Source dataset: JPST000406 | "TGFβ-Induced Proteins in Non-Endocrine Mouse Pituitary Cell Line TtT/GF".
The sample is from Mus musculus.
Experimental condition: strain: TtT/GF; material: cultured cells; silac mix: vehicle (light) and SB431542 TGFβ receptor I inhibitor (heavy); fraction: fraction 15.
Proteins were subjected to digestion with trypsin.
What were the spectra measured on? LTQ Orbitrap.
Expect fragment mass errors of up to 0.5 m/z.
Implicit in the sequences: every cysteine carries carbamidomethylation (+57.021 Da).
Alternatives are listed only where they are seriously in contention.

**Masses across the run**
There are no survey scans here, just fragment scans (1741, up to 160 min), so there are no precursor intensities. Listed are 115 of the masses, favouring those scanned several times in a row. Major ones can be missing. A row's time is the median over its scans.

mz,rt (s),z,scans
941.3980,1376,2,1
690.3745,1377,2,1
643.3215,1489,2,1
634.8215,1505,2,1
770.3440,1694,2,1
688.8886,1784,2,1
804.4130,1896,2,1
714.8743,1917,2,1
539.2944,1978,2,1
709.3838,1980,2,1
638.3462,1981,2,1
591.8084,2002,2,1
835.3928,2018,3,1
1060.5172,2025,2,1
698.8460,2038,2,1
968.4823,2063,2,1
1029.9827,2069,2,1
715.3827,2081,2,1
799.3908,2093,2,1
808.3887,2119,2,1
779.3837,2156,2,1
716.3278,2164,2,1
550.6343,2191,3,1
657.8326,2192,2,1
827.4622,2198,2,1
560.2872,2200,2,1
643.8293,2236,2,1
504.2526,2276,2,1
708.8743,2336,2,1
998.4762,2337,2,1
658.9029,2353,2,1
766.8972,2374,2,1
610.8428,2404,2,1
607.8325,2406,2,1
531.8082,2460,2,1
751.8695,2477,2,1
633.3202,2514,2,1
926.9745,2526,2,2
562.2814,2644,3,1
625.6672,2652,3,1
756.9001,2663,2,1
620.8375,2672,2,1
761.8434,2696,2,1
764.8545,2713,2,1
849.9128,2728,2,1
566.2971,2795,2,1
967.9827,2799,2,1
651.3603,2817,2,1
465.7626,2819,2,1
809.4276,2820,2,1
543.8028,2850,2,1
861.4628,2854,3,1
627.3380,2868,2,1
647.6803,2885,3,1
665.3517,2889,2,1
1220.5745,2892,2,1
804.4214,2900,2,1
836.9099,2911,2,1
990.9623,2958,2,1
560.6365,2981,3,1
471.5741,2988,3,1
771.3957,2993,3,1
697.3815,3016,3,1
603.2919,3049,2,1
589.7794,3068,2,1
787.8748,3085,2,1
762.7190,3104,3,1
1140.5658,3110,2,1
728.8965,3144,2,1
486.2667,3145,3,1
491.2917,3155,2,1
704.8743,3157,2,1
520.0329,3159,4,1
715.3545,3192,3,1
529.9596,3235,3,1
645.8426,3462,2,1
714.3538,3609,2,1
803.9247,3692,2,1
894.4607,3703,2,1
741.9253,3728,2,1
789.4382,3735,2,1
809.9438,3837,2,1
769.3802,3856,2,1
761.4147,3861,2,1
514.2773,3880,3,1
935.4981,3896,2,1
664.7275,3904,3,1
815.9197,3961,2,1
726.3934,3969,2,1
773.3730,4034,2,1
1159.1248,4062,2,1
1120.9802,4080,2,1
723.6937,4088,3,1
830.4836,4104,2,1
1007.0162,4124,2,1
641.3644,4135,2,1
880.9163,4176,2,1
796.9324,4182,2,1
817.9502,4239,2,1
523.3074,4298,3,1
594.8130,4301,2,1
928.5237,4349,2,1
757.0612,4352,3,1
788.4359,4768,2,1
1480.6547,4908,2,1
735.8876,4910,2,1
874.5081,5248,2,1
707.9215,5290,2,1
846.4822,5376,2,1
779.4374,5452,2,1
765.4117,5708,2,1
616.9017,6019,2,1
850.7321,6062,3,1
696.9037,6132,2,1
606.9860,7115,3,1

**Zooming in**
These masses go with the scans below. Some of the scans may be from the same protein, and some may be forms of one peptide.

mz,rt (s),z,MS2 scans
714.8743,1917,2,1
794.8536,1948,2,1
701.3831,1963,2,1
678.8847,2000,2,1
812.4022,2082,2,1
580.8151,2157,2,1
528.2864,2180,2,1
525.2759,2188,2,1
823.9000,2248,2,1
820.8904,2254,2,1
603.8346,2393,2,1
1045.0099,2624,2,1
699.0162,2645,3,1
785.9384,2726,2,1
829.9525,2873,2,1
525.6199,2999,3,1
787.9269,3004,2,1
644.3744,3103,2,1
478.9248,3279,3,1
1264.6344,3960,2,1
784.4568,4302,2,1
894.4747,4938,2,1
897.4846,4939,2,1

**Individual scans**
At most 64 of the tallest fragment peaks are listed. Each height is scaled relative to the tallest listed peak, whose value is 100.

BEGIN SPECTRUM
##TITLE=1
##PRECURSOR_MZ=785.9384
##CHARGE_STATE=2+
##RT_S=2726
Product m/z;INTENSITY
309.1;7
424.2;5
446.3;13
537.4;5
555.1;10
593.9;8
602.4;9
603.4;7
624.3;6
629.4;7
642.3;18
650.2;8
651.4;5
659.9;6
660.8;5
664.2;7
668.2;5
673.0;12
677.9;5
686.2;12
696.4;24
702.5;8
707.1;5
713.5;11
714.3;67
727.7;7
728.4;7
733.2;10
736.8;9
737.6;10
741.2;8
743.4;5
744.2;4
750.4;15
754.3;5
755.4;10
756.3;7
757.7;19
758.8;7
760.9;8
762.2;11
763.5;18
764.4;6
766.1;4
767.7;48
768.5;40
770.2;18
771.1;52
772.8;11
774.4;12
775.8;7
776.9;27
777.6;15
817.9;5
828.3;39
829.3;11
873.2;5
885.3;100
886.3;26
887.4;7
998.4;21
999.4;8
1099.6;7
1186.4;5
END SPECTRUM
Best match: ILSASTIGPEGVHQR[+6.0201], probability 99%
From: Isoform 7 of PALM2-AKAP2 fusion protein (Pakap, O54931-7)
Fragment annotation:
  309.1 y2
  446.3 y3
  593.9 y11++
  602.4 y5
  629.4 y12++
  668.2 b7-H2O
  673.0 y13++
  686.2 b7
  743.4 b8
  776.9 parent-H2O++
  828.3 y7
  829.3 y7 M+1
  885.3 y8
  886.3 y8 M+1
  998.4 y9
  999.4 y9 M+1
  1186.4 y11

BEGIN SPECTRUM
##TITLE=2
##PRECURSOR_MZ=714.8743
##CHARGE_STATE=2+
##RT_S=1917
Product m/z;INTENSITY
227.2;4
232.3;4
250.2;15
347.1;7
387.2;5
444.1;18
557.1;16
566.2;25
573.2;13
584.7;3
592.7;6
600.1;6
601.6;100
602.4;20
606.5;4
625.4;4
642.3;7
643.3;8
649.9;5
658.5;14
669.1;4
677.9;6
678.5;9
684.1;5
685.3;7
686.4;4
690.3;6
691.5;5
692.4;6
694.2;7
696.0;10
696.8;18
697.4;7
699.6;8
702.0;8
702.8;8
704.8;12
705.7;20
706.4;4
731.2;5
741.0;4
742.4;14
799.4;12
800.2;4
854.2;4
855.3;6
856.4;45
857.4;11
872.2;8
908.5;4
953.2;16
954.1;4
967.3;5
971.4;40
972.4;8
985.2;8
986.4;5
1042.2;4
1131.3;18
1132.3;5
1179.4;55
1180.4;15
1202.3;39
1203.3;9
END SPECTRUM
Best match: IIACDGGGGALGHPK[+6.0201], probability 99%
From: NADH dehydrogenase [ubiquinone] iron-sulfur protein 6, mitochondrial (Ndufs6, P52503)
Fragment annotation:
  227.2 b2
  250.2 y2
  387.2 y3
  444.1 y4
  557.1 y5
  566.2 y12++
  573.2 b5
  601.6 y13++
  658.5 y14++
  669.1 b7-H2O
  685.3 y7
  686.4 y7 M+1
  705.7 parent-H2O++
  742.4 y8
  799.4 y9
  800.2 y9 M+1
  854.2 b10-H2O
  856.4 y10
  857.4 y10 M+1
  872.2 b10
  967.3 b11-H2O
  971.4 y11
  972.4 y11 M+1
  985.2 b11
  986.4 b11 M+1
  1042.2 b12
  1131.3 y12
  1132.3 y12 M+1
  1179.4 b13
  1180.4 b13 M+1
  1202.3 y13
  1203.3 y13 M+1

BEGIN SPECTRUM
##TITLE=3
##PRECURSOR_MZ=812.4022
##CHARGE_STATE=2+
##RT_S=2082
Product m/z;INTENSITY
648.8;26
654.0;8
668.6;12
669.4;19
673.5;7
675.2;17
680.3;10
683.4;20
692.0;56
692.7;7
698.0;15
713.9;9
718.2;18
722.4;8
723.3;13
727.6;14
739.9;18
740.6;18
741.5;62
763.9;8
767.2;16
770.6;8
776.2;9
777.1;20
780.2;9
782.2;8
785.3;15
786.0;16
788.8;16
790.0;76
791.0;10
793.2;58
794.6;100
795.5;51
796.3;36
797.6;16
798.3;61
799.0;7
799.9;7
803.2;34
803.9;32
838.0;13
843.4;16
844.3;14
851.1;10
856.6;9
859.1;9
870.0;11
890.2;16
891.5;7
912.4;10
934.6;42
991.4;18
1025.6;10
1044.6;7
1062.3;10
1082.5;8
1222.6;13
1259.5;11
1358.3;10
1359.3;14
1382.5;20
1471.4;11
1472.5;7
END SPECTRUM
Best match: LQCCATATHTDVLK[+6.0201], probability 99%
From: Nucleolar protein 6 (Nol6, Q8R5K4)
Fragment annotation:
  692.0 y12++
  718.2 y6
  803.2 parent-H2O++
  890.2 y8
  991.4 y9
  1044.6 y10-H2O
  1062.3 y10
  1222.6 y11
  1259.5 b11
  1358.3 b12
  1382.5 y12
  1471.4 b13
  1472.5 b13 M+1

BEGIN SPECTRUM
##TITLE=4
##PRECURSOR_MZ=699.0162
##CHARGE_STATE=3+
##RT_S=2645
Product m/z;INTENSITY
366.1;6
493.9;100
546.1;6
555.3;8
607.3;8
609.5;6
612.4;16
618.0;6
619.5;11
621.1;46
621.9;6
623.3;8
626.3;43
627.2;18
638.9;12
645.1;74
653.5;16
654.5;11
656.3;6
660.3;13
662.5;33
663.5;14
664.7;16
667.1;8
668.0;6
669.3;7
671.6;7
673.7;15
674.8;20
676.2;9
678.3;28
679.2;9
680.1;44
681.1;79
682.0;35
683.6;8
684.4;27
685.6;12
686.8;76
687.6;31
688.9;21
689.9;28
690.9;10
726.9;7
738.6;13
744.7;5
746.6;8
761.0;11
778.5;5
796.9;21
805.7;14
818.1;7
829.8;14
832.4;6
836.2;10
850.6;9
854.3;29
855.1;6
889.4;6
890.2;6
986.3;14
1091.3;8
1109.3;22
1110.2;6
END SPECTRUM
Best match: GSPGADGPAGSPGTPGPQGIAGQR[+6.0201], probability 90%
From: Collagen alpha-1(I) chain (Col1a1, P11087)
Fragment annotation:
  366.1 y3
  493.9 y10++
  555.3 b14++
  607.3 y6
  621.1 y13++ or b8-H2O
  623.3 b16-H2O++
  681.1 b17++
  829.8 b20++
  832.4 y8
  854.3 b11
  889.4 y9
  986.3 y10
  1109.3 b14
  1110.2 b14 M+1

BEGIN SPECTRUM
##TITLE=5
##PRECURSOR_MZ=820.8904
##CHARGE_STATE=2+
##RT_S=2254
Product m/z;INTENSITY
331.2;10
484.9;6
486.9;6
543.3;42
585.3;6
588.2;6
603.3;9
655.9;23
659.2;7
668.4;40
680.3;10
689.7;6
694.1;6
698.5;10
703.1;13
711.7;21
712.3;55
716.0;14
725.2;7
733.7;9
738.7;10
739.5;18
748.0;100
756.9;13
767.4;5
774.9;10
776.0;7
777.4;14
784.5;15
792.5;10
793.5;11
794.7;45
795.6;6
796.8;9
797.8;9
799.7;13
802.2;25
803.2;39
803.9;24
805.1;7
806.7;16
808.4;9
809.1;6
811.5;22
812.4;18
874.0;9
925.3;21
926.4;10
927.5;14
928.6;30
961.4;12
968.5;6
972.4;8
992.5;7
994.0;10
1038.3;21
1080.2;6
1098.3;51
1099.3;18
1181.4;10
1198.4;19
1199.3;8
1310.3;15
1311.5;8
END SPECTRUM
Best match: FASHCLMNHPDLAK, probability 99%
From: Sister chromatid cohesion protein PDS5 homolog A (Pds5a, Q6A026) (or a close relative)
Fragment annotation:
  331.2 y3
  543.3 y5
  603.3 b5
  655.9 b11++
  659.2 y11-H2O++
  668.4 y11++
  680.3 y6
  711.7 y12++
  716.0 b6
  811.5 parent-H2O++
  925.3 y8
  926.4 y8 M+1
  961.4 b8
  1038.3 y9
  1080.2 b9-H2O
  1098.3 b9
  1099.3 b9 M+1
  1181.4 y10-NH3
  1198.4 y10
  1199.3 y10 M+1
  1310.3 b11
  1311.5 b11 M+1

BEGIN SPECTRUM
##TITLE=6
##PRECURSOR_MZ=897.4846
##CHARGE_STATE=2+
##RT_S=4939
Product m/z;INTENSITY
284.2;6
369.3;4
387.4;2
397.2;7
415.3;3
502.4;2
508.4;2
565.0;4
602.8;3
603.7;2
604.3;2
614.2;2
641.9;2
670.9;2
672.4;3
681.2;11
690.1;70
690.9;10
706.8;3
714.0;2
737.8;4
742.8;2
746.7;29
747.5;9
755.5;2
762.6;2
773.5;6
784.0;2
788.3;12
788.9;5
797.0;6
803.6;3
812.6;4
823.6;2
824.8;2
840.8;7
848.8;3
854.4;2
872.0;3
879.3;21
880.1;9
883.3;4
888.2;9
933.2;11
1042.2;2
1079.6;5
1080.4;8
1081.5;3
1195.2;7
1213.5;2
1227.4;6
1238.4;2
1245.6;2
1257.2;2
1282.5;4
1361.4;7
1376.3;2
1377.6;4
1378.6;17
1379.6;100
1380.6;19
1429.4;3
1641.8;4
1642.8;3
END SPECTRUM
Best match: LSTLPSDFCGLTHLVK[+6.0201], probability 99%
From: Leucine-rich repeat-containing protein 59 (Lrrc59, Q922Q8)
Fragment annotation:
  397.2 b4-H2O
  415.3 b4
  502.4 y4
  681.2 y12-H2O++
  690.1 y12++
  746.7 y13++
  755.5 y7-H2O
  773.5 y7
  788.3 y14-H2O++
  840.8 y15++
  888.2 parent-H2O++
  933.2 y8
  1080.4 y9
  1081.5 y9 M+1
  1282.5 y11
  1361.4 y12-H2O
  1379.6 y12
  1380.6 y12 M+1
  1429.4 b13
  1641.8 b15
  1642.8 b15 M+1

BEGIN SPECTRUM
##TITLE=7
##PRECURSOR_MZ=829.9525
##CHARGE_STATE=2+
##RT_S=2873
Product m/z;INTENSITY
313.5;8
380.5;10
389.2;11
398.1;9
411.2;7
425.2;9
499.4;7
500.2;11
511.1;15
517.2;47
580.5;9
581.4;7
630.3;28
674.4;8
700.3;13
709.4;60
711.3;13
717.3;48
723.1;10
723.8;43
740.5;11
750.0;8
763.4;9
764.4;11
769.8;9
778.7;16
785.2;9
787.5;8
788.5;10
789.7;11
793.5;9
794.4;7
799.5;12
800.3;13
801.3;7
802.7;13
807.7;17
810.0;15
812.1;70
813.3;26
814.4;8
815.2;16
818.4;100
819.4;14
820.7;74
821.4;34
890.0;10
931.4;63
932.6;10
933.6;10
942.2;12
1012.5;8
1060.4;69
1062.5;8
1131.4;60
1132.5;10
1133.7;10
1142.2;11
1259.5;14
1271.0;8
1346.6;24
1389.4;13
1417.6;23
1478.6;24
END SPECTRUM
Best match: LQASQAEITSLQHAR[+6.0201], probability 99%
From: Golgin subfamily A member 3 (Golga3, P55937)
Fragment annotation:
  389.2 y3
  500.2 a5 or y4-NH3
  511.1 b5-NH3
  517.2 y4
  630.3 y5
  709.4 y13++
  711.3 b7-NH3
  717.3 y6
  764.4 y14-H2O++
  800.3 y7-H2O
  813.3 a8
  818.4 y7
  819.4 y7 M+1
  820.7 parent-H2O++
  931.4 y8
  1012.5 b10-NH3
  1060.4 y9
  1131.4 y10
  1132.5 y10 M+1
  1259.5 y11
  1346.6 y12
  1417.6 y13
  1478.6 b14

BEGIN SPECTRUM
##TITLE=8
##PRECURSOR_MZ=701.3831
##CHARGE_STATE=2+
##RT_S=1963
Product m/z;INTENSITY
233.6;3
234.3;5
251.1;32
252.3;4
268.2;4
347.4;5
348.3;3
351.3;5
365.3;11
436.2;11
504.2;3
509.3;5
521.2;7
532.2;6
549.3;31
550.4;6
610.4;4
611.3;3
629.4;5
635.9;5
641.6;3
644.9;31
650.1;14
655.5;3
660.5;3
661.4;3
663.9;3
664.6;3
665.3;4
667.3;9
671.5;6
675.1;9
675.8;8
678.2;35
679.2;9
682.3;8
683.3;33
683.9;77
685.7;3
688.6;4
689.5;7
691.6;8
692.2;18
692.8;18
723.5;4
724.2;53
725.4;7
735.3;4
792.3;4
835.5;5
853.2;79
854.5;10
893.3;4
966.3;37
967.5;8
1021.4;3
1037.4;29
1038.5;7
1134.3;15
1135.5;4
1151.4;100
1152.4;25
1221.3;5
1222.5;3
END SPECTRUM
Best match: LHNAIEGGTQLSR[+6.0201], probability 99%
From: H/ACA ribonucleoprotein complex subunit DKC1 (Dkc1, Q9ESX5)
Fragment annotation:
  251.1 b2
  365.3 b3
  436.2 b4
  509.3 y4
  521.2 a5
  532.2 b5-NH3
  549.3 b5
  550.4 b5 M+1
  644.9 y12++
  650.1 y6-NH3 or a6
  667.3 y6
  678.2 b6
  679.2 b6 M+1
  692.2 parent-H2O++
  724.2 y7
  725.4 y7 M+1
  735.3 b7
  792.3 b8
  853.2 y8
  893.3 b9
  966.3 y9
  967.5 y9 M+1
  1021.4 b10
  1037.4 y10
  1038.5 y10 M+1
  1134.3 b11 or y11-NH3
  1151.4 y11
  1152.4 y11 M+1
  1221.3 b12

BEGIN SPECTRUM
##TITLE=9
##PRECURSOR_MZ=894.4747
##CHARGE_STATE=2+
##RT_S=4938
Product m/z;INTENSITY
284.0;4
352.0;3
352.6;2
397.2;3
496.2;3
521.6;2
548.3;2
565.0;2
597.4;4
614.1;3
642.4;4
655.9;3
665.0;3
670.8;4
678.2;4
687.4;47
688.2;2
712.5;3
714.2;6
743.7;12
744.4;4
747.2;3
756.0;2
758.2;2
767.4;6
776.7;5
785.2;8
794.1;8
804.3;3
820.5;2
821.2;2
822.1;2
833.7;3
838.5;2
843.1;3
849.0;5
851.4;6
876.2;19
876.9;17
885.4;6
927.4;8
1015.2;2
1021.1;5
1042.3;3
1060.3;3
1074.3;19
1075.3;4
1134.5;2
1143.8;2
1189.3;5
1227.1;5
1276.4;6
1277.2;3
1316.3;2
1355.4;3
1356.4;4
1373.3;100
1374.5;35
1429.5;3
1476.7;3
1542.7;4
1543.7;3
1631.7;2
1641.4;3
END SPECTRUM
Relative to scan 6, the neutral mass is about 6.02 Da lighter. Shared peaks include that scan's b13. Shifted by that mass: scan 6's y4 to 496.2, y7 to 767.4, y8 to 927.4, y9 to 1074.3, y11 to 1276.4.
Best match: LSTLPSDFCGLTHLVK, probability 99%
From: Leucine-rich repeat-containing protein 59 (Lrrc59, Q922Q8)
Fragment annotation:
  284.0 b3-H2O
  397.2 b4-H2O
  496.2 y4
  687.4 y12++
  714.2 b7
  743.7 y13++
  767.4 y7
  794.1 y14++
  843.1 b8-H2O
  885.4 parent-H2O++
  927.4 y8
  1021.1 b9
  1060.3 b10-H2O
  1074.3 y9
  1075.3 y9 M+1
  1189.3 y10
  1276.4 y11
  1277.2 y11 M+1
  1355.4 y12-H2O
  1356.4 y12-NH3
  1373.3 y12
  1374.5 y12 M+1
  1429.5 b13
  1542.7 b14
  1543.7 b14 M+1

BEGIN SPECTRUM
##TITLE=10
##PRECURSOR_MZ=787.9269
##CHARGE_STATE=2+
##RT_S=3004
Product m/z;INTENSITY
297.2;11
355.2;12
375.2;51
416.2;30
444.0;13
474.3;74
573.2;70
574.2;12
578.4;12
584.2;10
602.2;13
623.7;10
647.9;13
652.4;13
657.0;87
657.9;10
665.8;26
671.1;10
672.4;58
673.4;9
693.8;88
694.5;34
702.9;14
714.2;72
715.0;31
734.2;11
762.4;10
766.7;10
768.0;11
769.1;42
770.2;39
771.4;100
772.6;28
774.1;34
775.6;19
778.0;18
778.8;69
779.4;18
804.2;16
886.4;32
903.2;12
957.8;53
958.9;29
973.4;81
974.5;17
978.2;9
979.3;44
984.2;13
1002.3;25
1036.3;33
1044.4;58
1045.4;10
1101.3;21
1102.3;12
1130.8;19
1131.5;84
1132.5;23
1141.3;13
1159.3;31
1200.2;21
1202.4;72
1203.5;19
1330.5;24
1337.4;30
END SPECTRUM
Best match: M[+15.9949]VQVGVPVM[+15.9949]AIRDK, probability 90%
From: WASH complex subunit 3 (Washc3, Q9CR27)
Fragment annotation:
  375.2 b3
  474.3 b4
  584.2 y5-H2O
  602.2 y5
  714.2 y13++
  778.8 parent-H2O++
  973.4 b9
  974.5 b9 M+1
  1044.4 y9 or b10
  1101.3 y10
  1102.3 y10 M+1

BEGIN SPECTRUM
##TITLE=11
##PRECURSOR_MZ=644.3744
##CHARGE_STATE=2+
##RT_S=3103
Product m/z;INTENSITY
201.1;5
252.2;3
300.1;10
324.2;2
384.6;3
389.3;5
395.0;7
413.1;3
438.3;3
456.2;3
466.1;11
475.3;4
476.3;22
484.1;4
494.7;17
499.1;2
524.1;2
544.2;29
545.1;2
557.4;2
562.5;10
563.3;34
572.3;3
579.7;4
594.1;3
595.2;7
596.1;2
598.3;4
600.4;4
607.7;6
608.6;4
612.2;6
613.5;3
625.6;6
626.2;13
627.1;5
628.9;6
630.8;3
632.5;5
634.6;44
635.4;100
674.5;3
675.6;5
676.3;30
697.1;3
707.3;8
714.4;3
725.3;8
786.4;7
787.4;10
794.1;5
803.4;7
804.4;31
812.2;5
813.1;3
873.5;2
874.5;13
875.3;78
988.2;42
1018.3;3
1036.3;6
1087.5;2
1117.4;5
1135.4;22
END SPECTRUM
Best match: EAVIAQISSHVK[+6.0201], probability 99%
From: Disintegrin and metalloproteinase domain-containing protein 10 (Adam10, O35598)
Fragment annotation:
  201.1 b2
  252.2 y2
  300.1 b3
  389.3 y3
  395.0 b4-H2O
  413.1 b4
  456.2 a5
  466.1 b5-H2O
  476.3 y4
  484.1 b5
  494.7 y9++
  544.2 y10++
  563.3 y5
  595.2 b6-NH3
  596.1 b6-NH3 M+1
  612.2 b6
  635.4 parent-H2O++
  676.3 y6
  707.3 b7-H2O
  725.3 b7
  786.4 y7-H2O
  787.4 y7-NH3
  804.4 y7
  875.3 y8
  988.2 y9
  1087.5 y10
  1117.4 b11-H2O
  1135.4 b11

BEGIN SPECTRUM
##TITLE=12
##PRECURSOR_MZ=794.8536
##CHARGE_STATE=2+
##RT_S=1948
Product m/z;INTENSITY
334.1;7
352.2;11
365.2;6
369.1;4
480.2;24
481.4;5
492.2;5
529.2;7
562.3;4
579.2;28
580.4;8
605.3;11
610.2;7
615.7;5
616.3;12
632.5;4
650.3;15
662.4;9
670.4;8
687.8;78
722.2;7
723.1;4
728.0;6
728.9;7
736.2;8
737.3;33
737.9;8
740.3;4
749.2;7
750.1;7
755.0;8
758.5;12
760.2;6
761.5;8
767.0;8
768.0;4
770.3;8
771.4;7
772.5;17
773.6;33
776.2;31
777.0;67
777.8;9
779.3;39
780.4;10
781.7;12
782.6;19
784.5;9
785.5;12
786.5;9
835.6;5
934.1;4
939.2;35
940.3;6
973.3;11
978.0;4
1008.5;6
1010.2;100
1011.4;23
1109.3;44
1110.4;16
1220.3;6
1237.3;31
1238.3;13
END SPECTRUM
Best match: DVHQVACYSCTSR[+6.0201], probability 99%
From: Kelch-like protein 22 (Klhl22, Q99JN2)
Fragment annotation:
  334.1 b3-H2O
  352.2 b3 or y3-NH3
  369.1 y3
  480.2 b4
  481.4 b4 M+1
  529.2 y4
  562.3 b5-NH3
  579.2 b5
  580.4 b5 M+1
  616.3 y5
  650.3 b6
  687.8 y11++
  737.3 y12++
  779.3 y6
  780.4 y6 M+1
  785.5 parent-H2O++
  939.2 y7
  940.3 y7 M+1
  973.3 b8
  1010.2 y8
  1011.4 y8 M+1
  1109.3 y9
  1110.4 y9 M+1
  1237.3 y10
  1238.3 y10 M+1

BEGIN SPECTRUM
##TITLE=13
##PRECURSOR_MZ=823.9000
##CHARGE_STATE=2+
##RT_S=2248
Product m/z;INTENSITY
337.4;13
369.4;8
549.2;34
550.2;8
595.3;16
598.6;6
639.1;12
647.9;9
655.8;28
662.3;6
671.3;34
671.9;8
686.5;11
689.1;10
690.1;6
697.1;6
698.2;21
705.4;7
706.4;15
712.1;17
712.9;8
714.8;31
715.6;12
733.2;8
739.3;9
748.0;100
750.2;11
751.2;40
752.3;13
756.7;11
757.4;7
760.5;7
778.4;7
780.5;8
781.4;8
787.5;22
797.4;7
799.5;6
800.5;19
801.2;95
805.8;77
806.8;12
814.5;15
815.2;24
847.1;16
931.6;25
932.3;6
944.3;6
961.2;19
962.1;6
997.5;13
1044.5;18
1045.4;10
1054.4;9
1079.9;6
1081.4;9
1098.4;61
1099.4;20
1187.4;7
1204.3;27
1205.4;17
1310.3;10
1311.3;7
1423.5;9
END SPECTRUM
Against scan 5, the neutral mass is about 6.02 Da heavier. Recurring here: that scan's b8, b9, b11 and b11++. Moved by the same mass: scan 5's y3 to 337.4, y5 to 549.2, y6 to 686.5, y8 to 931.6, y9 to 1044.5.
Best match: FASHCLMNHPDLAK[+6.0201], probability 99%
From: Sister chromatid cohesion protein PDS5 homolog A (Pds5a, Q6A026) (or a close relative)
Fragment annotation:
  337.4 y3
  549.2 y5
  550.2 y5 M+1
  655.8 b11++
  662.3 y11-H2O++
  671.3 y11++
  686.5 y6
  698.2 b6-H2O
  714.8 y12++
  748.0 b13++
  750.2 y13++
  800.5 y7
  847.1 b7
  931.6 y8
  944.3 b8-NH3
  961.2 b8
  962.1 b8 M+1
  1044.5 y9
  1045.4 y9 M+1
  1081.4 b9-NH3
  1098.4 b9
  1099.4 b9 M+1
  1187.4 y10-NH3
  1204.3 y10
  1205.4 y10 M+1
  1310.3 b11
  1311.3 b11 M+1
  1423.5 b12

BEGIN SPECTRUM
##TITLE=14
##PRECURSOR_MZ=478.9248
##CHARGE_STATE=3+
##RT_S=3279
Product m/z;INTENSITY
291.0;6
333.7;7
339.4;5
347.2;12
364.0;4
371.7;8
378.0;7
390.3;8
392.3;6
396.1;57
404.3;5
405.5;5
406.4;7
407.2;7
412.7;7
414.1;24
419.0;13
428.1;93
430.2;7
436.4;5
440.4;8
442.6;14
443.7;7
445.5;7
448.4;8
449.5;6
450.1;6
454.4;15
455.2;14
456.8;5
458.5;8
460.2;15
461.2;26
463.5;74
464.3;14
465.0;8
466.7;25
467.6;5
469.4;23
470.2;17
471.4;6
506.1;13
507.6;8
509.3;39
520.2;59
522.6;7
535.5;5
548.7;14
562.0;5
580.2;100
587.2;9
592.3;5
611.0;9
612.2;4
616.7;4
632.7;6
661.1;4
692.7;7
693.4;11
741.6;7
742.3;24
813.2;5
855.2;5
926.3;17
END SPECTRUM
Best match: IHEACMLALGSVK[+6.0201], probability 99%
From: Importin-9 (Ipo9, Q91YE6)
Fragment annotation:
  347.2 y7++
  371.7 b6++
  396.1 y4
  412.7 y8++
  428.1 b7++
  463.5 b8++
  509.3 y5
  520.2 b9++
  548.7 b10++
  580.2 y6
  592.3 b11++
  611.0 b5
  612.2 b5 M+1
  693.4 y7
  742.3 b6
  855.2 b7
  926.3 b8

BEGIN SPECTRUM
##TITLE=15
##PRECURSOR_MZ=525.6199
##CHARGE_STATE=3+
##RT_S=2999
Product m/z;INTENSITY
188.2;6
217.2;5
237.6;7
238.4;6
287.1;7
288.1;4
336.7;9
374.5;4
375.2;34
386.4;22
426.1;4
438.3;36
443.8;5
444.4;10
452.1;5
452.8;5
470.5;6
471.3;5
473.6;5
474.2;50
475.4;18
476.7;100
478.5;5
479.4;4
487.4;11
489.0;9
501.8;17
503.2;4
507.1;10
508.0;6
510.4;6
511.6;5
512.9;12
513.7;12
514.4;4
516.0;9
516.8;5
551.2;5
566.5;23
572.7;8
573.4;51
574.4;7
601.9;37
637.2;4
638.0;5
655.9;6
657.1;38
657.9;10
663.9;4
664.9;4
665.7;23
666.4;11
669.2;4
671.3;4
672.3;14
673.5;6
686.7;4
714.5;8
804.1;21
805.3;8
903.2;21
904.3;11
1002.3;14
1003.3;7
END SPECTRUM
Same neutral mass as scan 10, in a different charge state and at about the same time. Recurring here: that scan's b3, b4 and y13++.
Best match: M[+15.9949]VQVGVPVM[+15.9949]AIRDK, probability 55%; else M[+15.9949]VQVVGPVM[+15.9949]AIRDK, probability 30%
These differ by one swap of neighbours.
From: WASH complex subunit 3 (Washc3, Q9CR27), if the peptide is right
Fragment annotation, taking the likeliest candidate:
  375.2 b3
  474.2 b4
  475.4 b4 M+1
  476.7 y13+++
  487.4 b9++
  513.7 b10-H2O++ or y9-H2O++
  657.1 b12++
  664.9 y12++
  714.5 y13++

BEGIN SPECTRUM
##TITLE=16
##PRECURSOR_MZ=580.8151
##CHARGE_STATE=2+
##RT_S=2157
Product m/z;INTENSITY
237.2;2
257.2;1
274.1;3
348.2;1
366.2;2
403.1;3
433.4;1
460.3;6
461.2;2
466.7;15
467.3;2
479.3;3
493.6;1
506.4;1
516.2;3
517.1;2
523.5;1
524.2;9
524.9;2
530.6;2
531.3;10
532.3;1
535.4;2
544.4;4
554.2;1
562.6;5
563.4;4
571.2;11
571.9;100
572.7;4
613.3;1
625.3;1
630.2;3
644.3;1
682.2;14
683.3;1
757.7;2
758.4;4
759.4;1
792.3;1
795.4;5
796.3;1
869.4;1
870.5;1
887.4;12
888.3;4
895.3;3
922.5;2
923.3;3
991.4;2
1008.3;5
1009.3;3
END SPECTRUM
Best match: LCENIAGHLK[+6.0201], probability 99%
From: Catalase (Cat, P24270)
Fragment annotation:
  274.1 b2
  460.3 y4
  461.2 y4 M+1
  524.2 y9++
  531.3 y5
  532.3 y5 M+1
  571.9 parent-H2O++
  630.2 b5
  887.4 y8
  888.3 y8 M+1
  895.3 b8

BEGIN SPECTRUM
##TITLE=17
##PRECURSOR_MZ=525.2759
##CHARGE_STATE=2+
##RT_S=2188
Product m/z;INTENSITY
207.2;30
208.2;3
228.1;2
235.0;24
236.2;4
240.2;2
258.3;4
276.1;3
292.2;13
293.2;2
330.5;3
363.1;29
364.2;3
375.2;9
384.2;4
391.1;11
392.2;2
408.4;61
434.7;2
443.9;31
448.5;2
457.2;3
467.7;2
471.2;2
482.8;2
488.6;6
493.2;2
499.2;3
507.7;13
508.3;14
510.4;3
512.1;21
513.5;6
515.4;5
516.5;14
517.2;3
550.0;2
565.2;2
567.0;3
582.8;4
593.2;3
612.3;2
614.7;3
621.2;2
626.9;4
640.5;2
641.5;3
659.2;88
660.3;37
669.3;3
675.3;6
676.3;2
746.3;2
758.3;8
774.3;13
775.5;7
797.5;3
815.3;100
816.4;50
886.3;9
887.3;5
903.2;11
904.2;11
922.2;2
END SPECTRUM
Best match: YAGVFHVEK, probability 99%
From: CD44 antigen (Cd44, P15379)
Fragment annotation:
  207.2 a2
  235.0 b2
  276.1 y2
  292.2 b3
  363.1 a4
  375.2 y3
  391.1 b4
  392.2 b4 M+1
  408.4 y7++
  443.9 y8++
  512.1 y4
  516.5 parent-H2O++
  659.2 y5
  660.3 y5 M+1
  675.3 b6
  676.3 b6 M+1
  758.3 y6
  774.3 b7
  775.5 b7 M+1
  815.3 y7
  816.4 y7 M+1
  886.3 y8
  887.3 y8 M+1
  903.2 b8

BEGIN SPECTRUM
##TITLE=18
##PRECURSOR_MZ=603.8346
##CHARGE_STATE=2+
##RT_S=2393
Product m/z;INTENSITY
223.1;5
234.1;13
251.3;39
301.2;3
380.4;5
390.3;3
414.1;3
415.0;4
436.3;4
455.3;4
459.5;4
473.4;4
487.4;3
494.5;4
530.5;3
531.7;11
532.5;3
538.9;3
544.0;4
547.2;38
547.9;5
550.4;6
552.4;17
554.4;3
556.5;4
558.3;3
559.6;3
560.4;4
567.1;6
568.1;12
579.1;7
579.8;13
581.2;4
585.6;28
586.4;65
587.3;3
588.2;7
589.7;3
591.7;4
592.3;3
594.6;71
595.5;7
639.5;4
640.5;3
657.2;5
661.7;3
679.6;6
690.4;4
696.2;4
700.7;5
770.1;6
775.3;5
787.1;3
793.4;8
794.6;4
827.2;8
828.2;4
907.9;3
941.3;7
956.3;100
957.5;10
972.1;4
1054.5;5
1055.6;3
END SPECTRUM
Best match: LHYNEGLNIK[+6.0201], probability 99%
From: Protein phosphatase inhibitor 2 (Ppp1r2, Q9DCL8)
Fragment annotation:
  223.1 a2
  234.1 b2-NH3
  251.3 b2
  380.4 y3
  414.1 b3
  547.2 y9++
  550.4 y5
  594.6 parent-H2O++
  657.2 b5
  696.2 b6-H2O
  793.4 y7
  827.2 b7
  828.2 b7 M+1
  941.3 b8
  956.3 y8
  1054.5 b9
  1055.6 b9 M+1

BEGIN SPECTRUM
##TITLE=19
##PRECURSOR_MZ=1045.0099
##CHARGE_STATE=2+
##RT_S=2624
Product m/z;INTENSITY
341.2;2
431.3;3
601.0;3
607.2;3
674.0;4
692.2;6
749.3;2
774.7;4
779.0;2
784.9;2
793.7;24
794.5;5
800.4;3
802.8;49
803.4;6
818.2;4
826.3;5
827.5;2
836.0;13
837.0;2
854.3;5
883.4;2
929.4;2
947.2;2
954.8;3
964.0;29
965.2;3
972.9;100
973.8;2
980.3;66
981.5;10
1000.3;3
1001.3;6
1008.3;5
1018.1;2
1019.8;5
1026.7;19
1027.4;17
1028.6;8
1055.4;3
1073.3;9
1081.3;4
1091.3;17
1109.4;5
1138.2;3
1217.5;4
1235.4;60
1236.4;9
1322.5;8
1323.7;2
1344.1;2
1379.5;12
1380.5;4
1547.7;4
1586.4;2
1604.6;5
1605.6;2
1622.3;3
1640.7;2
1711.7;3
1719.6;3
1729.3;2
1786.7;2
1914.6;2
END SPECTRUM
Compared with scan 4, the neutral mass is about 6.02 Da lighter. Recurring here: scan 4's b11 and b14. Moved by the same mass: scan 4's y8 to 826.3, y9 to 883.4, y10 to 980.3.
Best match: GSPGADGPAGSPGTPGPQGIAGQR, probability 99%
From: Collagen alpha-1(I) chain (Col1a1, P11087)
Fragment annotation:
  692.2 b9-H2O
  749.3 b10-H2O
  793.7 y18-H2O++
  802.8 y18++
  826.3 y8
  827.5 y8 M+1
  836.0 b11-H2O
  837.0 b11-H2O M+1
  854.3 b11
  883.4 y9
  964.0 y22-H2O++
  972.9 y22++
  980.3 y10
  981.5 y10 M+1
  1008.3 b13
  1091.3 b14-H2O
  1109.4 b14
  1217.5 y13-H2O
  1235.4 y13
  1236.4 y13 M+1
  1322.5 y14
  1379.5 y15
  1380.5 y15 M+1
  1547.7 y17
  1604.6 y18
  1605.6 y18 M+1
  1711.7 b21-H2O
  1719.6 y19
  1786.7 b22
  1914.6 b23

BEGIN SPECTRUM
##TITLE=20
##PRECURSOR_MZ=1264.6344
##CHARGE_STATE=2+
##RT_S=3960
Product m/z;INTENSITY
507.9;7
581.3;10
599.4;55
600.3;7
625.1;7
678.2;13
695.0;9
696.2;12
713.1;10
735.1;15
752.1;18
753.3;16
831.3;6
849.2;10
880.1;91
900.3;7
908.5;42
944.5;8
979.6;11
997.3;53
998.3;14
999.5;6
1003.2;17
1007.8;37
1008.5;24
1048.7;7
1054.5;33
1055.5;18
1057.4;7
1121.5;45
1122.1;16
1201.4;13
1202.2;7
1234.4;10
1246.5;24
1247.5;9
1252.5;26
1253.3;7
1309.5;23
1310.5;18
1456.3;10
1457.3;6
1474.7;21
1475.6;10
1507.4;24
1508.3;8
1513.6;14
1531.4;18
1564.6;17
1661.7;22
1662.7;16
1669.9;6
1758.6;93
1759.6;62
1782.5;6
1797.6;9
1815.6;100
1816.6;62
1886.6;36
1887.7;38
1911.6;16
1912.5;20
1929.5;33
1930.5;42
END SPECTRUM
Best match: GNDGAVGAAGPPGPTGPTGPPGFPGAVGAK, probability 99%
From: Collagen alpha-1(I) chain (Col1a1, P11087)
Fragment annotation:
  599.4 y7
  600.3 y7 M+1
  625.1 b8-NH3
  695.0 b9-H2O
  696.2 b9-NH3
  713.1 b9
  752.1 b10-H2O
  831.3 y19++
  849.2 b11-H2O
  880.1 y20++
  900.3 y10
  908.5 y21++
  979.6 y23++
  997.3 y11
  998.3 y11 M+1
  1003.2 b13-H2O
  1007.8 y24++
  1054.5 y12
  1055.5 y12 M+1
  1057.4 y25++
  1121.5 y27++
  1201.4 b15-H2O
  1234.4 y14-H2O
  1252.5 y14
  1309.5 y15
  1310.5 y15 M+1
  1474.7 b18
  1475.6 b18 M+1
  1507.4 y17
  1508.3 y17 M+1
  1513.6 b19-H2O
  1531.4 b19
  1564.6 y18
  1661.7 y19
  1662.7 y19 M+1
  1758.6 y20
  1759.6 y20 M+1
  1782.5 b22
  1815.6 y21
  1816.6 y21 M+1
  1886.6 y22
  1887.7 y22 M+1
  1911.6 b23-H2O
  1912.5 b23-H2O M+1
  1929.5 b23
  1930.5 b23 M+1

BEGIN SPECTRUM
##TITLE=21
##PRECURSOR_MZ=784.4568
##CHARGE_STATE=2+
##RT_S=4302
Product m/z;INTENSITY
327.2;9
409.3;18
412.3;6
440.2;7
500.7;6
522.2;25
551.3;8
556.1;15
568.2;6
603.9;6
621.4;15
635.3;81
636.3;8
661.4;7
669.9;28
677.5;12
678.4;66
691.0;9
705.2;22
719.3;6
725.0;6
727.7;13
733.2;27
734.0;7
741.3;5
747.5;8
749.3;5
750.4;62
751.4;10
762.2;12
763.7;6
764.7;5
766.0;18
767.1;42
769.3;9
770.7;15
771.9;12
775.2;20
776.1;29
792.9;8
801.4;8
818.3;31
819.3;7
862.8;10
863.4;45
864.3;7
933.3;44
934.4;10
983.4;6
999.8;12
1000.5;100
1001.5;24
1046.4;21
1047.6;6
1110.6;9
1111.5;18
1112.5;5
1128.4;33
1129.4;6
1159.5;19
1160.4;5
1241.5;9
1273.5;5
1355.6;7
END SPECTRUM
Best match: LVNLQHLDLLNNR[+6.0201], probability 99%
From: Leucine-rich repeat-containing protein 59 (Lrrc59, Q922Q8)
Fragment annotation:
  327.2 b3
  409.3 y3
  412.3 a4
  440.2 b4
  500.7 y8++
  522.2 y4
  551.3 b5-NH3
  568.2 b5
  621.4 y10++
  635.3 y5
  636.3 y5 M+1
  678.4 y11++
  705.2 b6
  727.7 y12++
  733.2 y6-NH3
  750.4 y6
  751.4 y6 M+1
  775.2 parent-H2O++
  801.4 b7-NH3
  818.3 b7
  819.3 b7 M+1
  863.4 y7
  864.3 y7 M+1
  933.3 b8
  934.4 b8 M+1
  983.4 y8-NH3
  1000.5 y8
  1001.5 y8 M+1
  1046.4 b9
  1047.6 b9 M+1
  1110.6 y9-H2O
  1111.5 y9-NH3
  1112.5 y9-NH3 M+1
  1128.4 y9
  1129.4 y9 M+1
  1159.5 b10
  1160.4 b10 M+1
  1241.5 y10
  1273.5 b11
  1355.6 y11

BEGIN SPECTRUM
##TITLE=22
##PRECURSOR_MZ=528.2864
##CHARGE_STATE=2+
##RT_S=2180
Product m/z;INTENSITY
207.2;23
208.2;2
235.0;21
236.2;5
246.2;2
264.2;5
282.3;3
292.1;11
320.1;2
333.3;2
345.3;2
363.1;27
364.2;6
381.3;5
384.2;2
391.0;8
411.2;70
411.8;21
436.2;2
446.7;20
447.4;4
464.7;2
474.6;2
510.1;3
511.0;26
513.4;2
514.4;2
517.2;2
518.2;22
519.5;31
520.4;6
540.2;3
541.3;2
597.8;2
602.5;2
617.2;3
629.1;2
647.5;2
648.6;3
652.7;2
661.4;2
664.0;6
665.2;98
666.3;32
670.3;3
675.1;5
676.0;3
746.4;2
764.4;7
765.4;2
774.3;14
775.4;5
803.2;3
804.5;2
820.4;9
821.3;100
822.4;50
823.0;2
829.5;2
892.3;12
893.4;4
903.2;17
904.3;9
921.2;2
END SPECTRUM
Relative to scan 17, this peptide measures about 6.02 Da heavier. The peaks in common include scan 17's b2, b3, b4, b6, b7 and b8. Moved by the same mass: that scan's y3 to 381.3, y4 to 518.2, y5 to 665.2, y6 to 764.4, y7 to 821.3.
Best match: YAGVFHVEK[+6.0201], probability 99%
From: CD44 antigen (Cd44, P15379)
Fragment annotation:
  207.2 a2
  235.0 b2
  292.1 b3
  363.1 y3-H2O or a4
  381.3 y3
  391.0 b4
  411.2 y7++
  446.7 y8++
  510.1 a5
  518.2 y4
  519.5 parent-H2O++
  665.2 y5
  666.3 y5 M+1
  675.1 b6
  764.4 y6
  765.4 y6 M+1
  774.3 b7
  775.4 b7 M+1
  821.3 y7
  822.4 y7 M+1
  892.3 y8
  893.4 y8 M+1
  903.2 b8
  904.3 b8 M+1

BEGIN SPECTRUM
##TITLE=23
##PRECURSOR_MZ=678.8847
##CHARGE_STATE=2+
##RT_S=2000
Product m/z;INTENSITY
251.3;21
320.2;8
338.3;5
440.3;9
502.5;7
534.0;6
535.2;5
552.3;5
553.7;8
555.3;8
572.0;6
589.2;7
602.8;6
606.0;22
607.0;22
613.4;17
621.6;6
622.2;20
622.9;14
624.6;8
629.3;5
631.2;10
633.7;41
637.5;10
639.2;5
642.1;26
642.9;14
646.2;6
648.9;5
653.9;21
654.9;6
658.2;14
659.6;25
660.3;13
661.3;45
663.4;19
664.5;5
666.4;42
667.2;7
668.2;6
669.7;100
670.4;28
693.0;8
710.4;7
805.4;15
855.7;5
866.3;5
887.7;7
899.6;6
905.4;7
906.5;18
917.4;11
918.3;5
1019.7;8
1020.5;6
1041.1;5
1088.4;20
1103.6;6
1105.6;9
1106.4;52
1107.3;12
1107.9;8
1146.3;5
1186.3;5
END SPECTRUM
Best match: IHSLTHLDSVTK[+6.0201], probability 99%
From: Lys-63-specific deubiquitinase BRCC36 (Brcc3, P46737)
Fragment annotation:
  251.3 b2
  320.2 b3-H2O
  440.3 y4
  552.3 b5
  553.7 y10++
  555.3 y5
  613.4 y11-H2O++
  622.2 y11++
  661.3 a6
  669.7 parent-H2O++
  805.4 y7
  906.5 y8
  917.4 b8
  918.3 b8 M+1
  1103.6 b10
  1106.4 y10
  1107.3 y10 M+1

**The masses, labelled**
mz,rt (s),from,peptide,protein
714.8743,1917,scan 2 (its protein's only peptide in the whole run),IIACDGGGGALGHPK[+6.0201],Ndufs6 (rests on one peptide)
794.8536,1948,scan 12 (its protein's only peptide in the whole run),DVHQVACYSCTSR[+6.0201],Klhl22 (rests on one peptide)
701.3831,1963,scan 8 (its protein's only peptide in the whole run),LHNAIEGGTQLSR[+6.0201],Dkc1 (rests on one peptide)
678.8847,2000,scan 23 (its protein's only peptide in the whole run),IHSLTHLDSVTK[+6.0201],Brcc3 (rests on one peptide)
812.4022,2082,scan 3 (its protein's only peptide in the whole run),LQCCATATHTDVLK[+6.0201],Nol6 (rests on one peptide)
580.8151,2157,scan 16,LCENIAGHLK[+6.0201],Cat
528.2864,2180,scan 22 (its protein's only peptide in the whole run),YAGVFHVEK[+6.0201],Cd44 (rests on one peptide)
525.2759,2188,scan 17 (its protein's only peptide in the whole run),YAGVFHVEK,Cd44 (rests on one peptide)
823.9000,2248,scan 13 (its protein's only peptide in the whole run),FASHCLMNHPDLAK[+6.0201],Pds5a (or a close relative) (rests on one peptide)
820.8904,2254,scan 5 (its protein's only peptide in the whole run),FASHCLMNHPDLAK,Pds5a (or a close relative) (rests on one peptide)
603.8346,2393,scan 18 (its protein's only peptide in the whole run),LHYNEGLNIK[+6.0201],Ppp1r2 (rests on one peptide)
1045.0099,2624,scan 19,GSPGADGPAGSPGTPGPQGIAGQR,Col1a1
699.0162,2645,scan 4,GSPGADGPAGSPGTPGPQGIAGQR[+6.0201],Col1a1
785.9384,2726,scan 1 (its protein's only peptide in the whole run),ILSASTIGPEGVHQR[+6.0201],Pakap (rests on one peptide)
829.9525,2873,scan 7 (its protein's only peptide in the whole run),LQASQAEITSLQHAR[+6.0201],Golga3 (rests on one peptide)
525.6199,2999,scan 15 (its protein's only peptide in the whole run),M[+15.9949]VQVGVPVM[+15.9949]AIRDK (uncertain),"Washc3, if the peptide is right (rests on one peptide)"
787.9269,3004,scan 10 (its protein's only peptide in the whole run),M[+15.9949]VQVGVPVM[+15.9949]AIRDK,Washc3 (rests on one peptide)
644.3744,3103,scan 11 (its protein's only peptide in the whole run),EAVIAQISSHVK[+6.0201],Adam10 (rests on one peptide)
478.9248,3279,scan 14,IHEACMLALGSVK[+6.0201],Ipo9
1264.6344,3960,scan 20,GNDGAVGAAGPPGPTGPTGPPGFPGAVGAK,Col1a1
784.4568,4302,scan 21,LVNLQHLDLLNNR[+6.0201],Lrrc59
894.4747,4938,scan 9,LSTLPSDFCGLTHLVK,Lrrc59
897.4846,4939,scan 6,LSTLPSDFCGLTHLVK[+6.0201],Lrrc59

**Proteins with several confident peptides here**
- Scans 4, 19 and 20: 2 peptides of Collagen alpha-1(I) chain (Col1a1, P11087). These scans cover residues 312-341 and 924-947 of its 1453 residues.
- Scans 6, 9 and 21: 2 peptides of Leucine-rich repeat-containing protein 59 (Lrrc59, Q922Q8). These scans cover residues 51-66 and 84-96 of its 307 residues.